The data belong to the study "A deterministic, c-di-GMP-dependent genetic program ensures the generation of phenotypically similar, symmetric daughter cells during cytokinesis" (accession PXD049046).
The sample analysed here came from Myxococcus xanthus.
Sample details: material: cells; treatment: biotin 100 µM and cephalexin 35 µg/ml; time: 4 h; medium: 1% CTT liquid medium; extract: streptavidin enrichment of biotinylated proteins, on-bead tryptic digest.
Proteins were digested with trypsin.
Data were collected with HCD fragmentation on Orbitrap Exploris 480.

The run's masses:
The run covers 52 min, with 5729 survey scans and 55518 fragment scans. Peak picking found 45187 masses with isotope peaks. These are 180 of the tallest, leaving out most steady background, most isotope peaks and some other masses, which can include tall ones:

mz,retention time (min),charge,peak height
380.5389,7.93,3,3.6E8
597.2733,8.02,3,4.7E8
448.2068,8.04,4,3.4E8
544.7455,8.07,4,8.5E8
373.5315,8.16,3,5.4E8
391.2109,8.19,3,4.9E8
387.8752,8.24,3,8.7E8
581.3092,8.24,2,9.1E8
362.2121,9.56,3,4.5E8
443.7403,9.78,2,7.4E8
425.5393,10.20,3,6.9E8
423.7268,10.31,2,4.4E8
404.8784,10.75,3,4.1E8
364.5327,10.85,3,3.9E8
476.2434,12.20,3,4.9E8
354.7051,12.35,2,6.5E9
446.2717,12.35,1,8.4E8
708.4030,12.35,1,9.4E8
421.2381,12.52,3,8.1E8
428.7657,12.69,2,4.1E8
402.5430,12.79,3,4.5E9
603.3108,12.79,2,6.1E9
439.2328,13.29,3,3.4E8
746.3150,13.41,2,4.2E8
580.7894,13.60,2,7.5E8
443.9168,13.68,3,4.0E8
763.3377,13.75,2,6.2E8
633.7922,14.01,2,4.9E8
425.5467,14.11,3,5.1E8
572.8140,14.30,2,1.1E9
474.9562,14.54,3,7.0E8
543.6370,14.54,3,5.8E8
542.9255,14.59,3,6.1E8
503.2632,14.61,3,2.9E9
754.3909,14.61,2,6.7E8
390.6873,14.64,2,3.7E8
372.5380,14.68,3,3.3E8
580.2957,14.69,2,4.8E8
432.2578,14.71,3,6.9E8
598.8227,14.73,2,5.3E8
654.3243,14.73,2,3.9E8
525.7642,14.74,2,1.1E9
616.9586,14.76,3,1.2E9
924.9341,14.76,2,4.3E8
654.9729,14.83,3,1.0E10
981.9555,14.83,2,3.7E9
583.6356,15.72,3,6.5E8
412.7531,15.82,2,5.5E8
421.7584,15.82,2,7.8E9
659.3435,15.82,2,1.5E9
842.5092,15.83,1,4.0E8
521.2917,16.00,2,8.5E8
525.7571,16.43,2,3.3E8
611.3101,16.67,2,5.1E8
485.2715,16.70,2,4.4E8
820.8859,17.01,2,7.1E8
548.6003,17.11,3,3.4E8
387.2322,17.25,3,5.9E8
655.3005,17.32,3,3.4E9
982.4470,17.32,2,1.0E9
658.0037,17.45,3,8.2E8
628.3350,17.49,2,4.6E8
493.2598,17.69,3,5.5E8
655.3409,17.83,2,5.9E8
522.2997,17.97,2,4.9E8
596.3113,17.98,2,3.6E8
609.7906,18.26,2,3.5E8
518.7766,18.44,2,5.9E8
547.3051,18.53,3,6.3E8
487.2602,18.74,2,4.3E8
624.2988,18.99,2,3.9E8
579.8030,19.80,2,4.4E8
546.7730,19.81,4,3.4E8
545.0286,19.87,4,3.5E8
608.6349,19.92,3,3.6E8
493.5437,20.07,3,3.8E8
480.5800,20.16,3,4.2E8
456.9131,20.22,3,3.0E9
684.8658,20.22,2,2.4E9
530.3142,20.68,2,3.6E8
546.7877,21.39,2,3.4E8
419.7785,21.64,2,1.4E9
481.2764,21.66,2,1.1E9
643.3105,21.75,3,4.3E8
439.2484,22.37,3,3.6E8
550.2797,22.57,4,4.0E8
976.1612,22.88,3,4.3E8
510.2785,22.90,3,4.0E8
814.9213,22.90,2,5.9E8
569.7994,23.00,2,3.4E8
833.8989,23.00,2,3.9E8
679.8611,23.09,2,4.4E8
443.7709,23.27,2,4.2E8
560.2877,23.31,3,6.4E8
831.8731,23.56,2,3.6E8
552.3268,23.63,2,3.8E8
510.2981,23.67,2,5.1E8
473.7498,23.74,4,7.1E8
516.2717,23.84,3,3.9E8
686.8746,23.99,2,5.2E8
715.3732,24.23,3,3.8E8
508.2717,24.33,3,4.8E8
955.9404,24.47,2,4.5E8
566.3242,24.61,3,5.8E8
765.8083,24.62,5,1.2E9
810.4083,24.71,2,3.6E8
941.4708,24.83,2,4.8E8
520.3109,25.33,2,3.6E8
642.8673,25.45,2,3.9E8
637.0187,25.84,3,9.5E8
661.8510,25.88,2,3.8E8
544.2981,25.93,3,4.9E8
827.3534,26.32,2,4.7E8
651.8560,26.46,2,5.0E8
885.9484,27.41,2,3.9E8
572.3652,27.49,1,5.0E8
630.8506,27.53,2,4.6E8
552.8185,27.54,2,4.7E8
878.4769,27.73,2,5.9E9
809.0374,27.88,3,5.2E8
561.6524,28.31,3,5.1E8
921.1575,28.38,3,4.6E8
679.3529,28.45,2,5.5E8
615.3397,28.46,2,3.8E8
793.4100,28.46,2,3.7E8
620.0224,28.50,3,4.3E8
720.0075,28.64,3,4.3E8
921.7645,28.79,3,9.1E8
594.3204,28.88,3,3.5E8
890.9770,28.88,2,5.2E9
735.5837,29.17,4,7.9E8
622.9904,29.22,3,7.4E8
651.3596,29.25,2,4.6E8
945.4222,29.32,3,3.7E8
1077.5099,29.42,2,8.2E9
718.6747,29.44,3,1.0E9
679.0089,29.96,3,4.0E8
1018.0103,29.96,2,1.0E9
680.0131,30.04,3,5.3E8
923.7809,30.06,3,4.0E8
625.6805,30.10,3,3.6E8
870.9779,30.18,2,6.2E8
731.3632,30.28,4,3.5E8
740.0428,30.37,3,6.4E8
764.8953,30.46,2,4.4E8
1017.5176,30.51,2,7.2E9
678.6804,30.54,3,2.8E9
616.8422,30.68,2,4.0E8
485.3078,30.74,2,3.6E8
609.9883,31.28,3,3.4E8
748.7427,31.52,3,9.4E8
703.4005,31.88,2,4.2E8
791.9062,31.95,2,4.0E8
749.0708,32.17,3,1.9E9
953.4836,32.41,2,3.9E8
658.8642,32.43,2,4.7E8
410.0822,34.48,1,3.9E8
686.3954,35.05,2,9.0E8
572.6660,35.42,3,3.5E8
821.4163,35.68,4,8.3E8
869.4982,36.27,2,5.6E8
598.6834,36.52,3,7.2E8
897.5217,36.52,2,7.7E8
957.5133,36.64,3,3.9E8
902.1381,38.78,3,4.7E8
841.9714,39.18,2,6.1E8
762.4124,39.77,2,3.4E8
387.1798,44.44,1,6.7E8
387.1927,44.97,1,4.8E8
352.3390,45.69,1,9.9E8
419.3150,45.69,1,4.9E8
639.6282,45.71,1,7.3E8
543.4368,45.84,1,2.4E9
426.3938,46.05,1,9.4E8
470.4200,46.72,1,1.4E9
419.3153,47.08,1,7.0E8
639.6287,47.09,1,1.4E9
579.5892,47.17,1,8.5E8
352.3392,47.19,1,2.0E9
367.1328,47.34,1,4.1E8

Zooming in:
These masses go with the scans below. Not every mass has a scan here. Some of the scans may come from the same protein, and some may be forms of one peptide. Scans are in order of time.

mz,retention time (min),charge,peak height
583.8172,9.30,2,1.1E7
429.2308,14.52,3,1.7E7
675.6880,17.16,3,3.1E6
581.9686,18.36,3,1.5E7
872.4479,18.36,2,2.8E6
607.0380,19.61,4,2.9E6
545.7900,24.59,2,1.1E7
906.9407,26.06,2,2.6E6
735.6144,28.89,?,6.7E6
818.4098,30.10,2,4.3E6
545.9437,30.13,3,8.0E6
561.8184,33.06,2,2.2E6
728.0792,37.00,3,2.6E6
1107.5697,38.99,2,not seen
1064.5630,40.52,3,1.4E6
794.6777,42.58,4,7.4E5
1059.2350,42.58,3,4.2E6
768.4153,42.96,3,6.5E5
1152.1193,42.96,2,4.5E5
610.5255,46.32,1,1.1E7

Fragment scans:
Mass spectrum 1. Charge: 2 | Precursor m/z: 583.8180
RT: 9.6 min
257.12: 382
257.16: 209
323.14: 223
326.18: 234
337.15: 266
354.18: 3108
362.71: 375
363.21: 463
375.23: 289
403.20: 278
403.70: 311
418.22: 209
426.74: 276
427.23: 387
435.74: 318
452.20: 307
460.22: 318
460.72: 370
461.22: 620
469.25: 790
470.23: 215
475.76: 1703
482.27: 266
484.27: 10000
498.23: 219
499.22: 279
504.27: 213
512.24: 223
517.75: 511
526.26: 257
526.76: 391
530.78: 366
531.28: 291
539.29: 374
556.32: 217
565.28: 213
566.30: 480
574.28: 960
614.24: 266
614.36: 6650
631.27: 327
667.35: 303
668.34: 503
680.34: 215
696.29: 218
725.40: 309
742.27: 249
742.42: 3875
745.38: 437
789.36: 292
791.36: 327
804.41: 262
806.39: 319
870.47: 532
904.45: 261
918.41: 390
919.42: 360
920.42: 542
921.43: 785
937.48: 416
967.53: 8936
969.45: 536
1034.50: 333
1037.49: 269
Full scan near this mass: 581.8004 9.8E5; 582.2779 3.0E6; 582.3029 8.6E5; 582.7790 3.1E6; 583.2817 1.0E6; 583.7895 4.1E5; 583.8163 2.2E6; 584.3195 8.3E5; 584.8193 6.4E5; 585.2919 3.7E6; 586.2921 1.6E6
Identified fragments: 375.23 -> y3 | 614.36 -> y6 | 742.42 -> y7 | 870.47 -> y8 | 435.74 -> y8^2+ | 967.53 -> y9 | 484.27 -> y9^2+ | 257.16 -> y2-NH3 | 725.40 -> y7-NH3 | 362.71 -> y7-H2O^2+ | 426.74 -> y8-H2O^2+ | 427.23 -> y8-NH3^2+ | 475.76 -> y9-NH3^2+ | 539.29 -> y10-H2O^2+ | 257.12 -> internal QQ | 354.18 -> internal QPQ
Sequence: AQPQQPAATVR
Confidence: 0.99
Next best: none
Protein: DSBA-like thioredoxin domain protein (MXAN_3206, Q1D7G6)

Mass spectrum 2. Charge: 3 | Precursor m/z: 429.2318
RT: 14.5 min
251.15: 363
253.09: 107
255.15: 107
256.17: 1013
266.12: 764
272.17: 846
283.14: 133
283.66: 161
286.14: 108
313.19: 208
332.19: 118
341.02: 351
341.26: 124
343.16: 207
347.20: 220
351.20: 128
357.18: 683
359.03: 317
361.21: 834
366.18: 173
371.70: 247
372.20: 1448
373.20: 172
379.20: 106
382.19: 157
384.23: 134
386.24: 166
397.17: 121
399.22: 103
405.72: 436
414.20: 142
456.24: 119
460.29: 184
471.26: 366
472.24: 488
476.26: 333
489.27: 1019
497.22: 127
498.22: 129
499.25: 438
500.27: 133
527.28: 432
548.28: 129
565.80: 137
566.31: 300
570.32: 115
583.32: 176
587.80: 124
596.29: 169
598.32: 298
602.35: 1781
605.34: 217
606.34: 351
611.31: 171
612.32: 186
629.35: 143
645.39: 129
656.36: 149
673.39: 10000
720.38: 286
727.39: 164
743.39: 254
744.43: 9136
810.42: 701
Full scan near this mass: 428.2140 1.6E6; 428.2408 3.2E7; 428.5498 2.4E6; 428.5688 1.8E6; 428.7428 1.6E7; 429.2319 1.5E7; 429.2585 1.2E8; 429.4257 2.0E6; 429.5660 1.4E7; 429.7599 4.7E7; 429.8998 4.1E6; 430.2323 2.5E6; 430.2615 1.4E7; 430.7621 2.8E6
Identified fragments: 332.19 -> y3 | 566.31 -> y5 | 283.66 -> y5^2+ | 810.42 -> y7 | 405.72 -> y7^2+ | 266.12 -> b2 | 476.26 -> b4 | 720.38 -> b6
Sequence: HQPLPFHPNAK
Confidence: 0.90
Next best: none
Protein: DSBA-like thioredoxin domain protein (MXAN_3206, Q1D7G6)
Probably mixed in: IAALQDVK (2+, m/z 429.26): 256.17 -> b3 | 361.21 -> y3 | 489.27 -> y4 | 602.35 -> y5 | 673.39 -> y6 | 744.43 -> y7

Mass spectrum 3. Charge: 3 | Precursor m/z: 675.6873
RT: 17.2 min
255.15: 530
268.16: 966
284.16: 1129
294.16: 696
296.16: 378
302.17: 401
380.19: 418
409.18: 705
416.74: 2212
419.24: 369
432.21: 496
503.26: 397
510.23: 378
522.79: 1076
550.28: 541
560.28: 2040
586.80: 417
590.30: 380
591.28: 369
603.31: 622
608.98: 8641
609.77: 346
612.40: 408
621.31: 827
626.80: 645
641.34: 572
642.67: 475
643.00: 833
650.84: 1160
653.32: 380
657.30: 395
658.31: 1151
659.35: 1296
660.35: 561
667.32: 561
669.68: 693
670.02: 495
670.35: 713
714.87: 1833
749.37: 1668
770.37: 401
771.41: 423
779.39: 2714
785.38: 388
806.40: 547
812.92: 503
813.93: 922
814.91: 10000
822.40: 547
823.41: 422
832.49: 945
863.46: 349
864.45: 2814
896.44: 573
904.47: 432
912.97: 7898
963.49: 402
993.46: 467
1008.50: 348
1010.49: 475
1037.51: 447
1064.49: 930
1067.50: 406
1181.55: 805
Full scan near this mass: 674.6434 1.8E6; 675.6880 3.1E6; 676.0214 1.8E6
Identified fragments: 832.49 -> y7 | 416.74 -> y7^2+ | 522.79 -> y9^2+ | 586.80 -> y10^2+ | 650.84 -> y11^2+ | 714.87 -> y12^2+ | 779.39 -> y13^2+ | 814.91 -> y14^2+ | 864.45 -> y15^2+ | 912.97 -> y16^2+ | 608.98 -> y16^3+ | 963.49 -> y17^2+ | 770.37 -> y13-H2O^2+ | 806.40 -> y14-NH3^2+ | 904.47 -> y16-NH3^2+ | 669.68 -> prec-H2O^3+ | 670.02 -> prec-NH3^3+ | 268.16 -> internal PVA | 670.35 -> prec-NH3^3+ isotope
Sequence: VTPVAEQQQPDGRFPTVR
Confidence: 0.99
Next best: none
Protein: Phosphoglucomutase/phosphomannomutase (MXAN_5717, Q1D0G8)

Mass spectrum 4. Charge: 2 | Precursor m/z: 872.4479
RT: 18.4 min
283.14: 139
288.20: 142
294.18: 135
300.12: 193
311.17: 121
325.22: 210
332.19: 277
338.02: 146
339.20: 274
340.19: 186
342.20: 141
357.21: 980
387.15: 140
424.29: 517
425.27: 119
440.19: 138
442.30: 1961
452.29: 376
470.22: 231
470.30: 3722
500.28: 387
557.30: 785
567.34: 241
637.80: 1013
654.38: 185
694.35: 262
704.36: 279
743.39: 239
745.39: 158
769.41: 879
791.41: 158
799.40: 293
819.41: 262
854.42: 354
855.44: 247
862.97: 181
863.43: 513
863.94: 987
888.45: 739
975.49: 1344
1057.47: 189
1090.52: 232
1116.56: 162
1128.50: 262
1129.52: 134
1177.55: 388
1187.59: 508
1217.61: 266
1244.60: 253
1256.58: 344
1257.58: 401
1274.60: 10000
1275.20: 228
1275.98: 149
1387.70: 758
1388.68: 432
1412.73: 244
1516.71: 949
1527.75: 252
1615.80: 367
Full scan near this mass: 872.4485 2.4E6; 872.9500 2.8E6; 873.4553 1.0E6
Identified fragments: 332.19 -> y3 | 500.28 -> y5 | 557.30 -> y6 | 704.36 -> y7 | 791.41 -> y8 | 888.45 -> y9 | 975.49 -> y10 | 1090.52 -> y11 | 1177.55 -> y12 | 1274.60 -> y13 | 637.80 -> y13^2+ | 1387.70 -> y14 | 694.35 -> y14^2+ | 1516.71 -> y15 | 1615.80 -> y16 | 357.21 -> b3 | 470.30 -> b4 | 567.34 -> b5 | 654.38 -> b6 | 769.41 -> b7 | 1187.59 -> b11 | 1244.60 -> b12 | 1412.73 -> b14 | 799.40 -> b16^2+ | 1256.58 -> y13-H2O | 1257.58 -> y13-NH3 | 339.20 -> b3-H2O | 340.19 -> b3-NH3 | 452.29 -> b4-H2O | 442.30 -> a4 | 863.43 -> prec-H2O^2+ | 863.94 -> prec-NH3^2+ | 300.12 -> internal PSD | 342.20 -> internal VEI
Sequence: KVEIPSDSPSFGPANAK
Confidence: 0.99
Next best: none
Protein: DSBA-like thioredoxin domain protein (MXAN_3206, Q1D7G6)

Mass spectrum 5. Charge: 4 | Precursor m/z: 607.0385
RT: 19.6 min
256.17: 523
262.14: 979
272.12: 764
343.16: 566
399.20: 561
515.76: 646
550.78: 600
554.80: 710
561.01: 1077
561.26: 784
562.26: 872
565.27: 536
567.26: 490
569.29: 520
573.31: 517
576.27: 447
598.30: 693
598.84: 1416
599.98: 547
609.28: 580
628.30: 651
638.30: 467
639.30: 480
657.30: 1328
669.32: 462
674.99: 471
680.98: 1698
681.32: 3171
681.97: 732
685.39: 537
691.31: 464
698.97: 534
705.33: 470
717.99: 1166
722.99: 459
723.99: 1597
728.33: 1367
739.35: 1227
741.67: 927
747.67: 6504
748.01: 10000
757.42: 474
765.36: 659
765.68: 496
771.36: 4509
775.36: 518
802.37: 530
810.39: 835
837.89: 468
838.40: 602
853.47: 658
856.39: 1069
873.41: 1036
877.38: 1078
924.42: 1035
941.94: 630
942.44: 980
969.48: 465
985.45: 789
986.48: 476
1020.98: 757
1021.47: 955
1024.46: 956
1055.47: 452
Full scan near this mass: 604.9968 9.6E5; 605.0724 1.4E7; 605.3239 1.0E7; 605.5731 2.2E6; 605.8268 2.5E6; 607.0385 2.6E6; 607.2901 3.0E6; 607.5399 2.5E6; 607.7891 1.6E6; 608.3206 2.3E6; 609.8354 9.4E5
Identified fragments: 262.14 -> y2 | 399.20 -> y3 | 562.26 -> y4 | 691.31 -> y5 | 877.38 -> y6 | 1024.46 -> y7 | 669.32 -> y10^2+ | 802.37 -> y12^2+ | 837.89 -> y13^2+ | 873.41 -> y14^2+ | 941.94 -> y15^2+ | 628.30 -> y15^3+ | 985.45 -> y16^2+ | 657.30 -> y16^3+ | 1020.98 -> y17^2+ | 680.98 -> y17^3+ | 723.99 -> y18^3+ | 747.67 -> y19^3+ | 561.01 -> y19^4+ | 771.36 -> y20^3+ | 256.17 -> b3 | 272.12 -> internal AAE | 343.16 -> internal AAEA | 561.26 -> y19^4+ isotope | 681.32 -> y17^3+ isotope | 748.01 -> y19^3+ isotope | 942.44 -> y15^2+ isotope
Sequence: LAAEASHAAHEQGKFWEYHDK
Confidence: 0.99
Next best: none
Protein: DSBA-like thioredoxin domain protein (MXAN_3206, Q1D7G6)
Probably mixed in: SAMNAFMDAQK (2+, m/z 607.27): 739.35 -> y6 | 810.39 -> y7 | 924.42 -> y8 | 1055.47 -> y9

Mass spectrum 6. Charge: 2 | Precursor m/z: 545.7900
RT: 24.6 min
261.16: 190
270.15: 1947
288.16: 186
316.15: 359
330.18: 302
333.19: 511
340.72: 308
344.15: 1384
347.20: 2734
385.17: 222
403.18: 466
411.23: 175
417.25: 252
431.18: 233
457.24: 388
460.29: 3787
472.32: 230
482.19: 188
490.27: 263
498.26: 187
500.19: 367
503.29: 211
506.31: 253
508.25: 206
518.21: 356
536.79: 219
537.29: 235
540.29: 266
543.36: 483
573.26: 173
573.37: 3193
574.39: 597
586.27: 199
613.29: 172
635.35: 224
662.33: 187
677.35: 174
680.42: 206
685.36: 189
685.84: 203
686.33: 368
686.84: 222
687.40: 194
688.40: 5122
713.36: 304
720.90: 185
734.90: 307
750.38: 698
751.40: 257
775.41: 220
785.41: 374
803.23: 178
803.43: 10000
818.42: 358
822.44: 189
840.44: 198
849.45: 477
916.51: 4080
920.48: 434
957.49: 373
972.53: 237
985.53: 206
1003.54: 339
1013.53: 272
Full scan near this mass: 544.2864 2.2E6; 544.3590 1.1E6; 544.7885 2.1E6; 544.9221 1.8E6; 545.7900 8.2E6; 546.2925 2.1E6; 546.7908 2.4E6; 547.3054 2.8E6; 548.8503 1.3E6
Identified fragments: 347.20 -> y3 | 460.29 -> y4 | 573.37 -> y5 | 688.40 -> y6 | 803.43 -> y7 | 916.51 -> y8 | 1003.54 -> y9 | 403.18 -> b4 | 518.21 -> b5 | 330.18 -> y3-NH3 | 785.41 -> y7-H2O | 985.53 -> y9-H2O | 270.15 -> b3-H2O | 385.17 -> b4-H2O | 500.19 -> b5-H2O | 613.29 -> b6-H2O | 536.79 -> prec-H2O^2+ | 316.15 -> internal SLD | 344.15 -> internal LDD | 431.18 -> internal SLDD | 537.29 -> prec-H2O^2+ isotope
Sequence: SSLDDLLTAR
Confidence: 0.99
Next best: none
Protein: Daunorubicin resistance ABC transporter, ATP-binding subunit (MXAN_5317, Q1D1K5)
Probably mixed in: ELVDEAFLR (2+, m/z 546.29): 506.31 -> y4 | 586.27 -> b5 | 635.35 -> y5 | 750.38 -> y6 | 849.45 -> y7

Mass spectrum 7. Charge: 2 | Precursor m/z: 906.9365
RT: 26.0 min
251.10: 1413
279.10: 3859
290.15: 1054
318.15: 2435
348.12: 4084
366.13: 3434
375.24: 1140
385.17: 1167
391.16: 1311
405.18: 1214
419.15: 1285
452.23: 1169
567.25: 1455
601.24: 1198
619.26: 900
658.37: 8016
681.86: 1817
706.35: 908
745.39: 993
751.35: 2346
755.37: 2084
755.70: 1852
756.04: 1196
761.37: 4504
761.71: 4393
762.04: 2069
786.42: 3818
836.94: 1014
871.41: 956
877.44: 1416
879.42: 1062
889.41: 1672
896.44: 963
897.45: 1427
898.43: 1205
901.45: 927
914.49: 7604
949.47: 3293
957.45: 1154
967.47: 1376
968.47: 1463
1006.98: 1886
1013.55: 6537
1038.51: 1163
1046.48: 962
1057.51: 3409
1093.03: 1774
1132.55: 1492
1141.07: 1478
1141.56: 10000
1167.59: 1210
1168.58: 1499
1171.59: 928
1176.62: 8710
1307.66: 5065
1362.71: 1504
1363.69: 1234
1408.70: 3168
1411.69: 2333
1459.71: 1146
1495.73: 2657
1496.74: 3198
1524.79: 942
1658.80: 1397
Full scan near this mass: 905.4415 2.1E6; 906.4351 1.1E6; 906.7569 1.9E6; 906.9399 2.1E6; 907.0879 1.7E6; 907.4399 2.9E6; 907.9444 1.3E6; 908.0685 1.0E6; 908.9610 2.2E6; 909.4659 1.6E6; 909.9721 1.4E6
Identified fragments: 375.24 -> y3 | 658.37 -> y5 | 786.42 -> y6 | 914.49 -> y7 | 1013.55 -> y8 | 1176.62 -> y9 | 1307.66 -> y10 | 1408.70 -> y11 | 1495.73 -> y12 | 1658.80 -> y13 | 318.15 -> b3 | 405.18 -> b4 | 897.45 -> y7-NH3 | 290.15 -> a3 | 898.43 -> prec-NH3^2+ | 1496.74 -> y12 isotope
Sequence: GPYSTMYVQQPWTVR
Confidence: 0.99
Next best: none
Protein: methylmalonyl-CoA mutase (scpA, A0A7Y4MQS0)

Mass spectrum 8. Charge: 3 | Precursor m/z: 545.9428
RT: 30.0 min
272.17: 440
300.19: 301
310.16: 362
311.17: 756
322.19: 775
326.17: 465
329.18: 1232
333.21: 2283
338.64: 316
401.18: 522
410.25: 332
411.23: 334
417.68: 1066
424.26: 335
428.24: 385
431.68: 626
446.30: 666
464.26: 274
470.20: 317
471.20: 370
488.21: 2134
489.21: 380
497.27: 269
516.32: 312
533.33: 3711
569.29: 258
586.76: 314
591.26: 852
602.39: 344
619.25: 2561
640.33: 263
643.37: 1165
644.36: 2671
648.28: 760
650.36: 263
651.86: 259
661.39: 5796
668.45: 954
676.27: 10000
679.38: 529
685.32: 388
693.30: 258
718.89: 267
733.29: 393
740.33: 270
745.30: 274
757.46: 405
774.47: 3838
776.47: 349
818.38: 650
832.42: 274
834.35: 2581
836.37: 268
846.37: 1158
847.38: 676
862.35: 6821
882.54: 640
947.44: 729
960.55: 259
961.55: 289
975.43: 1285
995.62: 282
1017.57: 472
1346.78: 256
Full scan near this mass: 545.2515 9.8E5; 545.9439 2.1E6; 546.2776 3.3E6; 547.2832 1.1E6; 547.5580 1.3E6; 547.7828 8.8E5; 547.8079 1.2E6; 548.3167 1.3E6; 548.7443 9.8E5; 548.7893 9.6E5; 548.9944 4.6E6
Identified fragments: 333.21 -> y3 | 446.30 -> y4 | 533.33 -> y5 | 661.39 -> y6 | 774.47 -> y7 | 960.55 -> y8 | 1017.57 -> y9 | 401.18 -> b3 | 488.21 -> b4 | 619.25 -> b5 | 676.27 -> b6 | 338.64 -> b6^2+ | 862.35 -> b7 | 431.68 -> b7^2+ | 975.43 -> b8 | 643.37 -> y6-H2O | 644.36 -> y6-NH3 | 322.19 -> y6-H2O^2+ | 470.20 -> b4-H2O | 586.76 -> b10-H2O^2+ | 591.26 -> a5 | 648.28 -> a6 | 834.35 -> a7 | 947.44 -> a8 | 300.19 -> internal SIV | 311.17 -> internal LQS-H2O | 329.18 -> internal LQS | 961.55 -> y8 isotope
Sequence: RDESMGWLQSIVSK
Confidence: 0.99
Next best: none
Protein: NADH-quinone oxidoreductase subunit B (nuoB, Q1D8S3)

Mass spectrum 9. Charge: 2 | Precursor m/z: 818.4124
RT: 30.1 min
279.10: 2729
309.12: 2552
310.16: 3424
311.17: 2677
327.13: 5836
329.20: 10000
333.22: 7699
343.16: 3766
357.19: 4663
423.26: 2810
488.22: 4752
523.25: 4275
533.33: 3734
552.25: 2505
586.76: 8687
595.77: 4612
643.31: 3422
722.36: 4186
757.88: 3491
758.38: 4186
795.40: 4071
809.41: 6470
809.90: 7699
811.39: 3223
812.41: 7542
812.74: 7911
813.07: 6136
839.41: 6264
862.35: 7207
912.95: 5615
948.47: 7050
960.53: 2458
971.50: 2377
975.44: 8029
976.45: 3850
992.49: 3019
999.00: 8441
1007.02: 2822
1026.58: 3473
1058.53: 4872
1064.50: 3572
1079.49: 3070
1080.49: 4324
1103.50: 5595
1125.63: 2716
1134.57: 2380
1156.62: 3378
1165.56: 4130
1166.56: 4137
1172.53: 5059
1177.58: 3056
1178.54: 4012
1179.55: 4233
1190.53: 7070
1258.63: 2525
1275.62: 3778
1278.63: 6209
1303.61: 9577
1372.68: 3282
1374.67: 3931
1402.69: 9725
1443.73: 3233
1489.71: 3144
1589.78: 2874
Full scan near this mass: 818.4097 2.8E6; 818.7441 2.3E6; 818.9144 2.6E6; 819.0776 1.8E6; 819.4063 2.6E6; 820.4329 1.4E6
Same neutral mass as scan 8, in a different charge state and at about the same time. Shared peaks include scan 8's b7, b8, y3 and y5.
Identified fragments: 333.22 -> y3 | 533.33 -> y5 | 862.35 -> b7 | 975.44 -> b8 | 488.22 -> b8^2+ | 1103.50 -> b9 | 552.25 -> b9^2+ | 1190.53 -> b10 | 595.77 -> b10^2+ | 1303.61 -> b11 | 1402.69 -> b12 | 1489.71 -> b13 | 1172.53 -> b10-H2O | 586.76 -> b10-H2O^2+ | 643.31 -> b11-H2O^2+ | 1275.62 -> a11 | 809.41 -> prec-H2O^2+ | 809.90 -> prec-NH3^2+ | 357.19 -> internal GWL
Sequence: RDESMGWLQSIVSK
Confidence: 0.99
Next best: none
Protein: NADH-quinone oxidoreductase subunit B (nuoB, Q1D8S3)

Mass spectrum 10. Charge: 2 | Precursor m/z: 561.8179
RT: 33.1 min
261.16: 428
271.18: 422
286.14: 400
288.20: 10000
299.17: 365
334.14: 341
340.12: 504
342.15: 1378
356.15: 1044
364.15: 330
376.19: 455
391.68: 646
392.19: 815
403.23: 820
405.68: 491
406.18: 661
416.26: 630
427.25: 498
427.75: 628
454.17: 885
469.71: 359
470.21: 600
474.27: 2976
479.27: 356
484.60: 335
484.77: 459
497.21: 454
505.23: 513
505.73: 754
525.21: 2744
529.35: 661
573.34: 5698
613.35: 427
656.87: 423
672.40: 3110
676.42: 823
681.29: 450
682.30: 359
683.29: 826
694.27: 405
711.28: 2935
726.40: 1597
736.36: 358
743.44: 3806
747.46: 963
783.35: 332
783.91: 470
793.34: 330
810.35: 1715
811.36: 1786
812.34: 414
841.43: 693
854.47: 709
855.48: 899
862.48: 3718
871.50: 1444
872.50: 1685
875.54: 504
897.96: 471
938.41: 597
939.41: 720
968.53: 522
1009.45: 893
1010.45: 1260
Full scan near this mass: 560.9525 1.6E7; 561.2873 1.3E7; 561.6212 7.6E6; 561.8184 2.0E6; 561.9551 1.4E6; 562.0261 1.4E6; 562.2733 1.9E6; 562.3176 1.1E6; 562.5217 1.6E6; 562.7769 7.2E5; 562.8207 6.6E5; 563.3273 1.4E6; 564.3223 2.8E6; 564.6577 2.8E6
Identified fragments: 416.26 -> y4 | 529.35 -> y5 | 676.42 -> y6 | 747.46 -> y7 | 862.48 -> y8 | 261.16 -> b2 | 376.19 -> b3
Sequence: FIDAFLGLAR
Confidence: 0.90
Next best: none
Protein: Phosphoglucomutase/phosphomannomutase (MXAN_5717, Q1D0G8)
Probably mixed in: SDHNAWVQAVVADLR (3+, m/z 560.95): 288.20 -> y2 | 340.12 -> b3 | 403.23 -> y3 | 454.17 -> b4 | 474.27 -> y4 | 525.21 -> b5 | 573.34 -> y5 | 672.40 -> y6 | 711.28 -> b6 | 743.44 -> y7 | 810.35 -> b7 | 871.50 -> y8 | 938.41 -> b8 | 1009.45 -> b9

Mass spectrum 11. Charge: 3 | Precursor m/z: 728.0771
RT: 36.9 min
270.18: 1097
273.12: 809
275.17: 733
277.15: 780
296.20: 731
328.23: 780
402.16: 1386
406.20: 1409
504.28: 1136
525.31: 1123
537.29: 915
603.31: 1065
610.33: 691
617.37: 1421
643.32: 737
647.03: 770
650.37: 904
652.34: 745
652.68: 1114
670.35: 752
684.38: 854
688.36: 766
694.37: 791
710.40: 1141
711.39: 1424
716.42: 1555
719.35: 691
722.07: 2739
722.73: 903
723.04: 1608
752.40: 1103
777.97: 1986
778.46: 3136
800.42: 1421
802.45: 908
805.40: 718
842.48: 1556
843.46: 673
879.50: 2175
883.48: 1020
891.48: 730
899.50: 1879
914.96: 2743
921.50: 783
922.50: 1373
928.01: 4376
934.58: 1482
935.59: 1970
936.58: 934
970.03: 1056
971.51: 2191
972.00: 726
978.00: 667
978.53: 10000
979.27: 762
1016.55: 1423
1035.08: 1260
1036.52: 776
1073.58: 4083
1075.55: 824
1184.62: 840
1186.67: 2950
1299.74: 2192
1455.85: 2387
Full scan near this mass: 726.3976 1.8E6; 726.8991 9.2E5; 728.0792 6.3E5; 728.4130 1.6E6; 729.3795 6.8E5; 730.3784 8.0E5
Identified fragments: 275.17 -> y3 | 504.28 -> y5 | 617.37 -> y6 | 716.42 -> y7 | 879.50 -> y8 | 1016.55 -> y9 | 1073.58 -> y10 | 537.29 -> y10^2+ | 1186.67 -> y11 | 1299.74 -> y12 | 650.37 -> y12^2+ | 1455.85 -> y14 | 777.97 -> y15^2+ | 842.48 -> y16^2+ | 899.50 -> y17^2+ | 928.01 -> y18^2+ | 978.53 -> y19^2+ | 1035.08 -> y20^2+ | 328.23 -> b3 | 883.48 -> b9 | 970.03 -> y19-NH3^2+ | 610.33 -> b6-H2O | 722.07 -> prec-H2O^3+ | 270.18 -> internal GVL | 273.12 -> internal TGN | 402.16 -> internal TGNE
Sequence: LLTGNEVGVLLGHYVLTQGAK
Confidence: 0.99
Next best: none
Protein: Phosphoglucomutase/phosphomannomutase (MXAN_5717, Q1D0G8)

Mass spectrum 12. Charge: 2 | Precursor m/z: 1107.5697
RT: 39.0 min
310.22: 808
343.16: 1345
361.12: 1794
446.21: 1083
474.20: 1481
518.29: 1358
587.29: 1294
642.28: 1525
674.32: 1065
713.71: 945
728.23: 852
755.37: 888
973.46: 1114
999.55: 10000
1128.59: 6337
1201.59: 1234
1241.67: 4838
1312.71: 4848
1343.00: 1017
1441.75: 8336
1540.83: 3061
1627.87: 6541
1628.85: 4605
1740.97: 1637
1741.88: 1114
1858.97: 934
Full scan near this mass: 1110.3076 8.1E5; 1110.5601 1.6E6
Identified fragments: 518.29 -> y4 | 999.55 -> y9 | 1128.59 -> y10 | 1241.67 -> y11 | 1312.71 -> y12 | 1441.75 -> y13 | 1540.83 -> y14 | 1627.87 -> y15 | 1740.97 -> y16 | 361.12 -> b4 | 474.20 -> b5 | 587.29 -> b6 | 674.32 -> b7 | 973.46 -> b10 | 755.37 -> b8-H2O | 343.16 -> internal GGDI
Sequence: MGGDILSVEALEPEALATELR
Confidence: 0.99
Next best: none
Protein: Daunorubicin resistance ABC transporter, ATP-binding subunit (MXAN_5317, Q1D1K5)

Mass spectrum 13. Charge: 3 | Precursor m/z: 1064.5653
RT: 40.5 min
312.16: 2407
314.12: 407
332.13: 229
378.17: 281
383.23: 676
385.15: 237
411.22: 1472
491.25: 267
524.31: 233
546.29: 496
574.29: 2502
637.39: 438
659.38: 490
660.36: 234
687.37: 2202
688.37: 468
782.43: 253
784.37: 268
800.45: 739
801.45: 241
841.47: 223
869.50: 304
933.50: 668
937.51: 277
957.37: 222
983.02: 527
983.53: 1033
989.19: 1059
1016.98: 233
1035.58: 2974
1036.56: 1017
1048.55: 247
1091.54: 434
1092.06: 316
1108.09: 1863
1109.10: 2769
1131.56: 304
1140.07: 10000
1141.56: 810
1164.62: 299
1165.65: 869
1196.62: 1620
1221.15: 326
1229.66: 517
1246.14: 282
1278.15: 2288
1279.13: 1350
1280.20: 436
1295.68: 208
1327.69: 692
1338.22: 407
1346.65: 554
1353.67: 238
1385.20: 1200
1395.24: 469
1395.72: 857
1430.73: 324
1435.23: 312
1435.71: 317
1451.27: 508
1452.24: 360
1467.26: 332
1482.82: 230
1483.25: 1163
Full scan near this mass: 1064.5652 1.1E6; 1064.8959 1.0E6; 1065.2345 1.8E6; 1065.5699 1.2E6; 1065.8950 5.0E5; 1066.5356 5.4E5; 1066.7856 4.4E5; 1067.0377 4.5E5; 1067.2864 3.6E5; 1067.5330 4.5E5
Identified fragments: 933.50 -> y8 | 983.02 -> y17^2+ | 1091.54 -> y19^2+ | 1140.07 -> y20^2+ | 1196.62 -> y21^2+ | 1278.15 -> y22^2+ | 1327.69 -> y23^2+ | 1385.20 -> y24^2+ | 1483.25 -> y26^2+ | 637.39 -> b6 | 800.45 -> b7 | 869.50 -> y8-CH4SO | 1131.56 -> y20-NH3^2+ | 1164.62 -> y21-CH4SO^2+ | 1246.14 -> y22-CH4SO^2+ | 1295.68 -> y23-CH4SO^2+ | 312.16 -> internal PVD | 378.17 -> internal DVY | 411.22 -> internal PVDV | 491.25 -> internal DVYI | 574.29 -> internal PVDVY | 983.53 -> y17^2+ isotope
Sequence: IIPVDVYIPGC[+57.0215]PPRPEQVLDGLM[+15.9949]LLQDK
Confidence: 0.90
Next best: none
Protein: NADH-quinone oxidoreductase subunit B (nuoB, Q1D8S3)

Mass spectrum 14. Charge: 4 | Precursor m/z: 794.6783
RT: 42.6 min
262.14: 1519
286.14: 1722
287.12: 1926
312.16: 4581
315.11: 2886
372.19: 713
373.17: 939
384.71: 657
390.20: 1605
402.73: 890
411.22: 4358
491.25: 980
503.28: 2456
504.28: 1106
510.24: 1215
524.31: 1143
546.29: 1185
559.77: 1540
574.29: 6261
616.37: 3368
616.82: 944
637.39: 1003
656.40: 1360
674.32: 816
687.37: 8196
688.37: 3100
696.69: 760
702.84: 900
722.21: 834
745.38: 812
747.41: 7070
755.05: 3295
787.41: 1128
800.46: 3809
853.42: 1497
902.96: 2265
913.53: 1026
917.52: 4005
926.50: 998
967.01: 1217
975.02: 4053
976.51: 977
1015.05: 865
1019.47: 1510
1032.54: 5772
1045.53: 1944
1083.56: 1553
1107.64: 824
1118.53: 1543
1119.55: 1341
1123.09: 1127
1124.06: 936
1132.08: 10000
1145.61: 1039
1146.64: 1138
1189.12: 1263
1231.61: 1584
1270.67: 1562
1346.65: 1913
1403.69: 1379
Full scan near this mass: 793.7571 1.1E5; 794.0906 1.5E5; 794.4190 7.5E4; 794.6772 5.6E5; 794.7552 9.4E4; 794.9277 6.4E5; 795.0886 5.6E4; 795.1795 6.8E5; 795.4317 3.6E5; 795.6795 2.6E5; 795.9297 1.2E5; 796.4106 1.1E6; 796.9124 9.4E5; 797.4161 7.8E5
Compared with scan 13, this peptide measures about 15.99 Da lighter. Shared peaks include scan 13's b6 and b7. Shifted by that mass, divided by the ion's charge: that scan's y8 to 917.52, y17^2+ to 975.02, y19^2+ to 1083.56, y20^2+ to 1132.08.
Identified fragments: 262.14 -> y2 | 390.20 -> y3 | 503.28 -> y4 | 616.37 -> y5 | 747.41 -> y6 | 917.52 -> y8 | 1032.54 -> y9 | 1145.61 -> y10 | 926.50 -> y16^2+ | 975.02 -> y17^2+ | 1083.56 -> y19^2+ | 1132.08 -> y20^2+ | 755.05 -> y20^3+ | 637.39 -> b6 | 800.46 -> b7 | 913.53 -> b8 | 372.19 -> y3-H2O | 373.17 -> y3-NH3 | 1123.09 -> y20-H2O^2+ | 286.14 -> internal LDG | 312.16 -> internal PVD | 315.11 -> internal PGC[+57.0215] | 411.22 -> internal PVDV | 491.25 -> internal DVYI | 574.29 -> internal PVDVY | 687.37 -> internal PVDVYI
Sequence: IIPVDVYIPGC[+57.0215]PPRPEQVLDGLMLLQDK
Confidence: 0.99
Next best: none
Protein: NADH-quinone oxidoreductase subunit B (nuoB, Q1D8S3)

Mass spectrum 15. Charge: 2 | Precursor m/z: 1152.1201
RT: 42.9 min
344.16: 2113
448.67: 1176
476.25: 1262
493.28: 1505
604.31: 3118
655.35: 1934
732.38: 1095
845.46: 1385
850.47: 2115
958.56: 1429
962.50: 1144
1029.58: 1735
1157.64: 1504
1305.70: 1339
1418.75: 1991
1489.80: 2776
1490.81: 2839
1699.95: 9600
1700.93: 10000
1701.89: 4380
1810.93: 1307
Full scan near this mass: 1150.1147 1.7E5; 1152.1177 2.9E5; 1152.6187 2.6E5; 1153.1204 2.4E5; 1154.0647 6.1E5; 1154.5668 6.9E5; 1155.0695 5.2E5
Identified fragments: 732.38 -> y6 | 845.46 -> y7 | 958.56 -> y8 | 1029.58 -> y9 | 1157.64 -> y10 | 1418.75 -> y12 | 1489.80 -> y13 | 1699.95 -> y15 | 850.47 -> y15^2+ | 476.25 -> b5 | 604.31 -> b6 | 1810.93 -> y16-NH3 | 344.16 -> internal SGAQ | 1490.81 -> y13 isotope
Sequence: FLSGAQPIANFQALIDEELVK
Confidence: 0.90
Next best: none
Protein: DSBA-like thioredoxin domain protein (MXAN_3206, Q1D7G6)

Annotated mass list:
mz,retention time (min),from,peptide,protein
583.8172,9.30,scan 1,AQPQQPAATVR,DSBA-like thioredoxin domain protein (Q1D7G6)
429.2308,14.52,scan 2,HQPLPFHPNAK,DSBA-like thioredoxin domain protein (Q1D7G6)
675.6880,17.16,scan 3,VTPVAEQQQPDGRFPTVR,Phosphoglucomutase/phosphomannomutase (Q1D0G8)
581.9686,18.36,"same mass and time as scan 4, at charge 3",KVEIPSDSPSFGPANAK,DSBA-like thioredoxin domain protein (Q1D7G6)
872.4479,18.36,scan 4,KVEIPSDSPSFGPANAK,DSBA-like thioredoxin domain protein (Q1D7G6)
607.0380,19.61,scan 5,LAAEASHAAHEQGKFWEYHDK,DSBA-like thioredoxin domain protein (Q1D7G6)
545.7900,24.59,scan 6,SSLDDLLTAR,"Daunorubicin resistance ABC transporter, ATP-binding subunit (Q1D1K5)"
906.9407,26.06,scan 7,GPYSTMYVQQPWTVR,scpA
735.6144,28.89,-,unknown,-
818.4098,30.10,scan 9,RDESMGWLQSIVSK,nuoB
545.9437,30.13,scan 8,RDESMGWLQSIVSK,nuoB
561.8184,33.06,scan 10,FIDAFLGLAR,Phosphoglucomutase/phosphomannomutase (Q1D0G8)
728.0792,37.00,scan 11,LLTGNEVGVLLGHYVLTQGAK,Phosphoglucomutase/phosphomannomutase (Q1D0G8)
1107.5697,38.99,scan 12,MGGDILSVEALEPEALATELR,"Daunorubicin resistance ABC transporter, ATP-binding subunit (Q1D1K5)"
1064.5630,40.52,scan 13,IIPVDVYIPGC[+57.0215]PPRPEQVLDGLM[+15.9949]LLQDK,nuoB
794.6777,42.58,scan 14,IIPVDVYIPGC[+57.0215]PPRPEQVLDGLMLLQDK,nuoB
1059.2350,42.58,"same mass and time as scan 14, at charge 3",IIPVDVYIPGC[+57.0215]PPRPEQVLDGLMLLQDK,nuoB
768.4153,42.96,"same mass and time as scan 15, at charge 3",FLSGAQPIANFQALIDEELVK,DSBA-like thioredoxin domain protein (Q1D7G6)
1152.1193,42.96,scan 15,FLSGAQPIANFQALIDEELVK,DSBA-like thioredoxin domain protein (Q1D7G6)
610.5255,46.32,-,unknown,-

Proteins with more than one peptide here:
- Scans 1, 2, 4, 5 and 15: 5 peptides of DSBA-like thioredoxin domain protein (MXAN_3206, Q1D7G6). These scans cover residues 100-120, 150-177 and 215-246 of its 551 residues.
- Scans 3, 10 and 11: 3 peptides of Phosphoglucomutase/phosphomannomutase (MXAN_5717, Q1D0G8). These scans cover residues 259-276, 324-344 and 560-569 of its 575 residues.
- Scans 6 and 12: 2 peptides of Daunorubicin resistance ABC transporter, ATP-binding subunit (MXAN_5317, Q1D1K5). These scans cover residues 96-105 and 236-256 of its 330 residues.
- Scans 8, 9, 13 and 14: 2 peptides of NADH-quinone oxidoreductase subunit B (nuoB, Q1D8S3). These scans cover residues 14-27 and 131-158 of its 187 residues.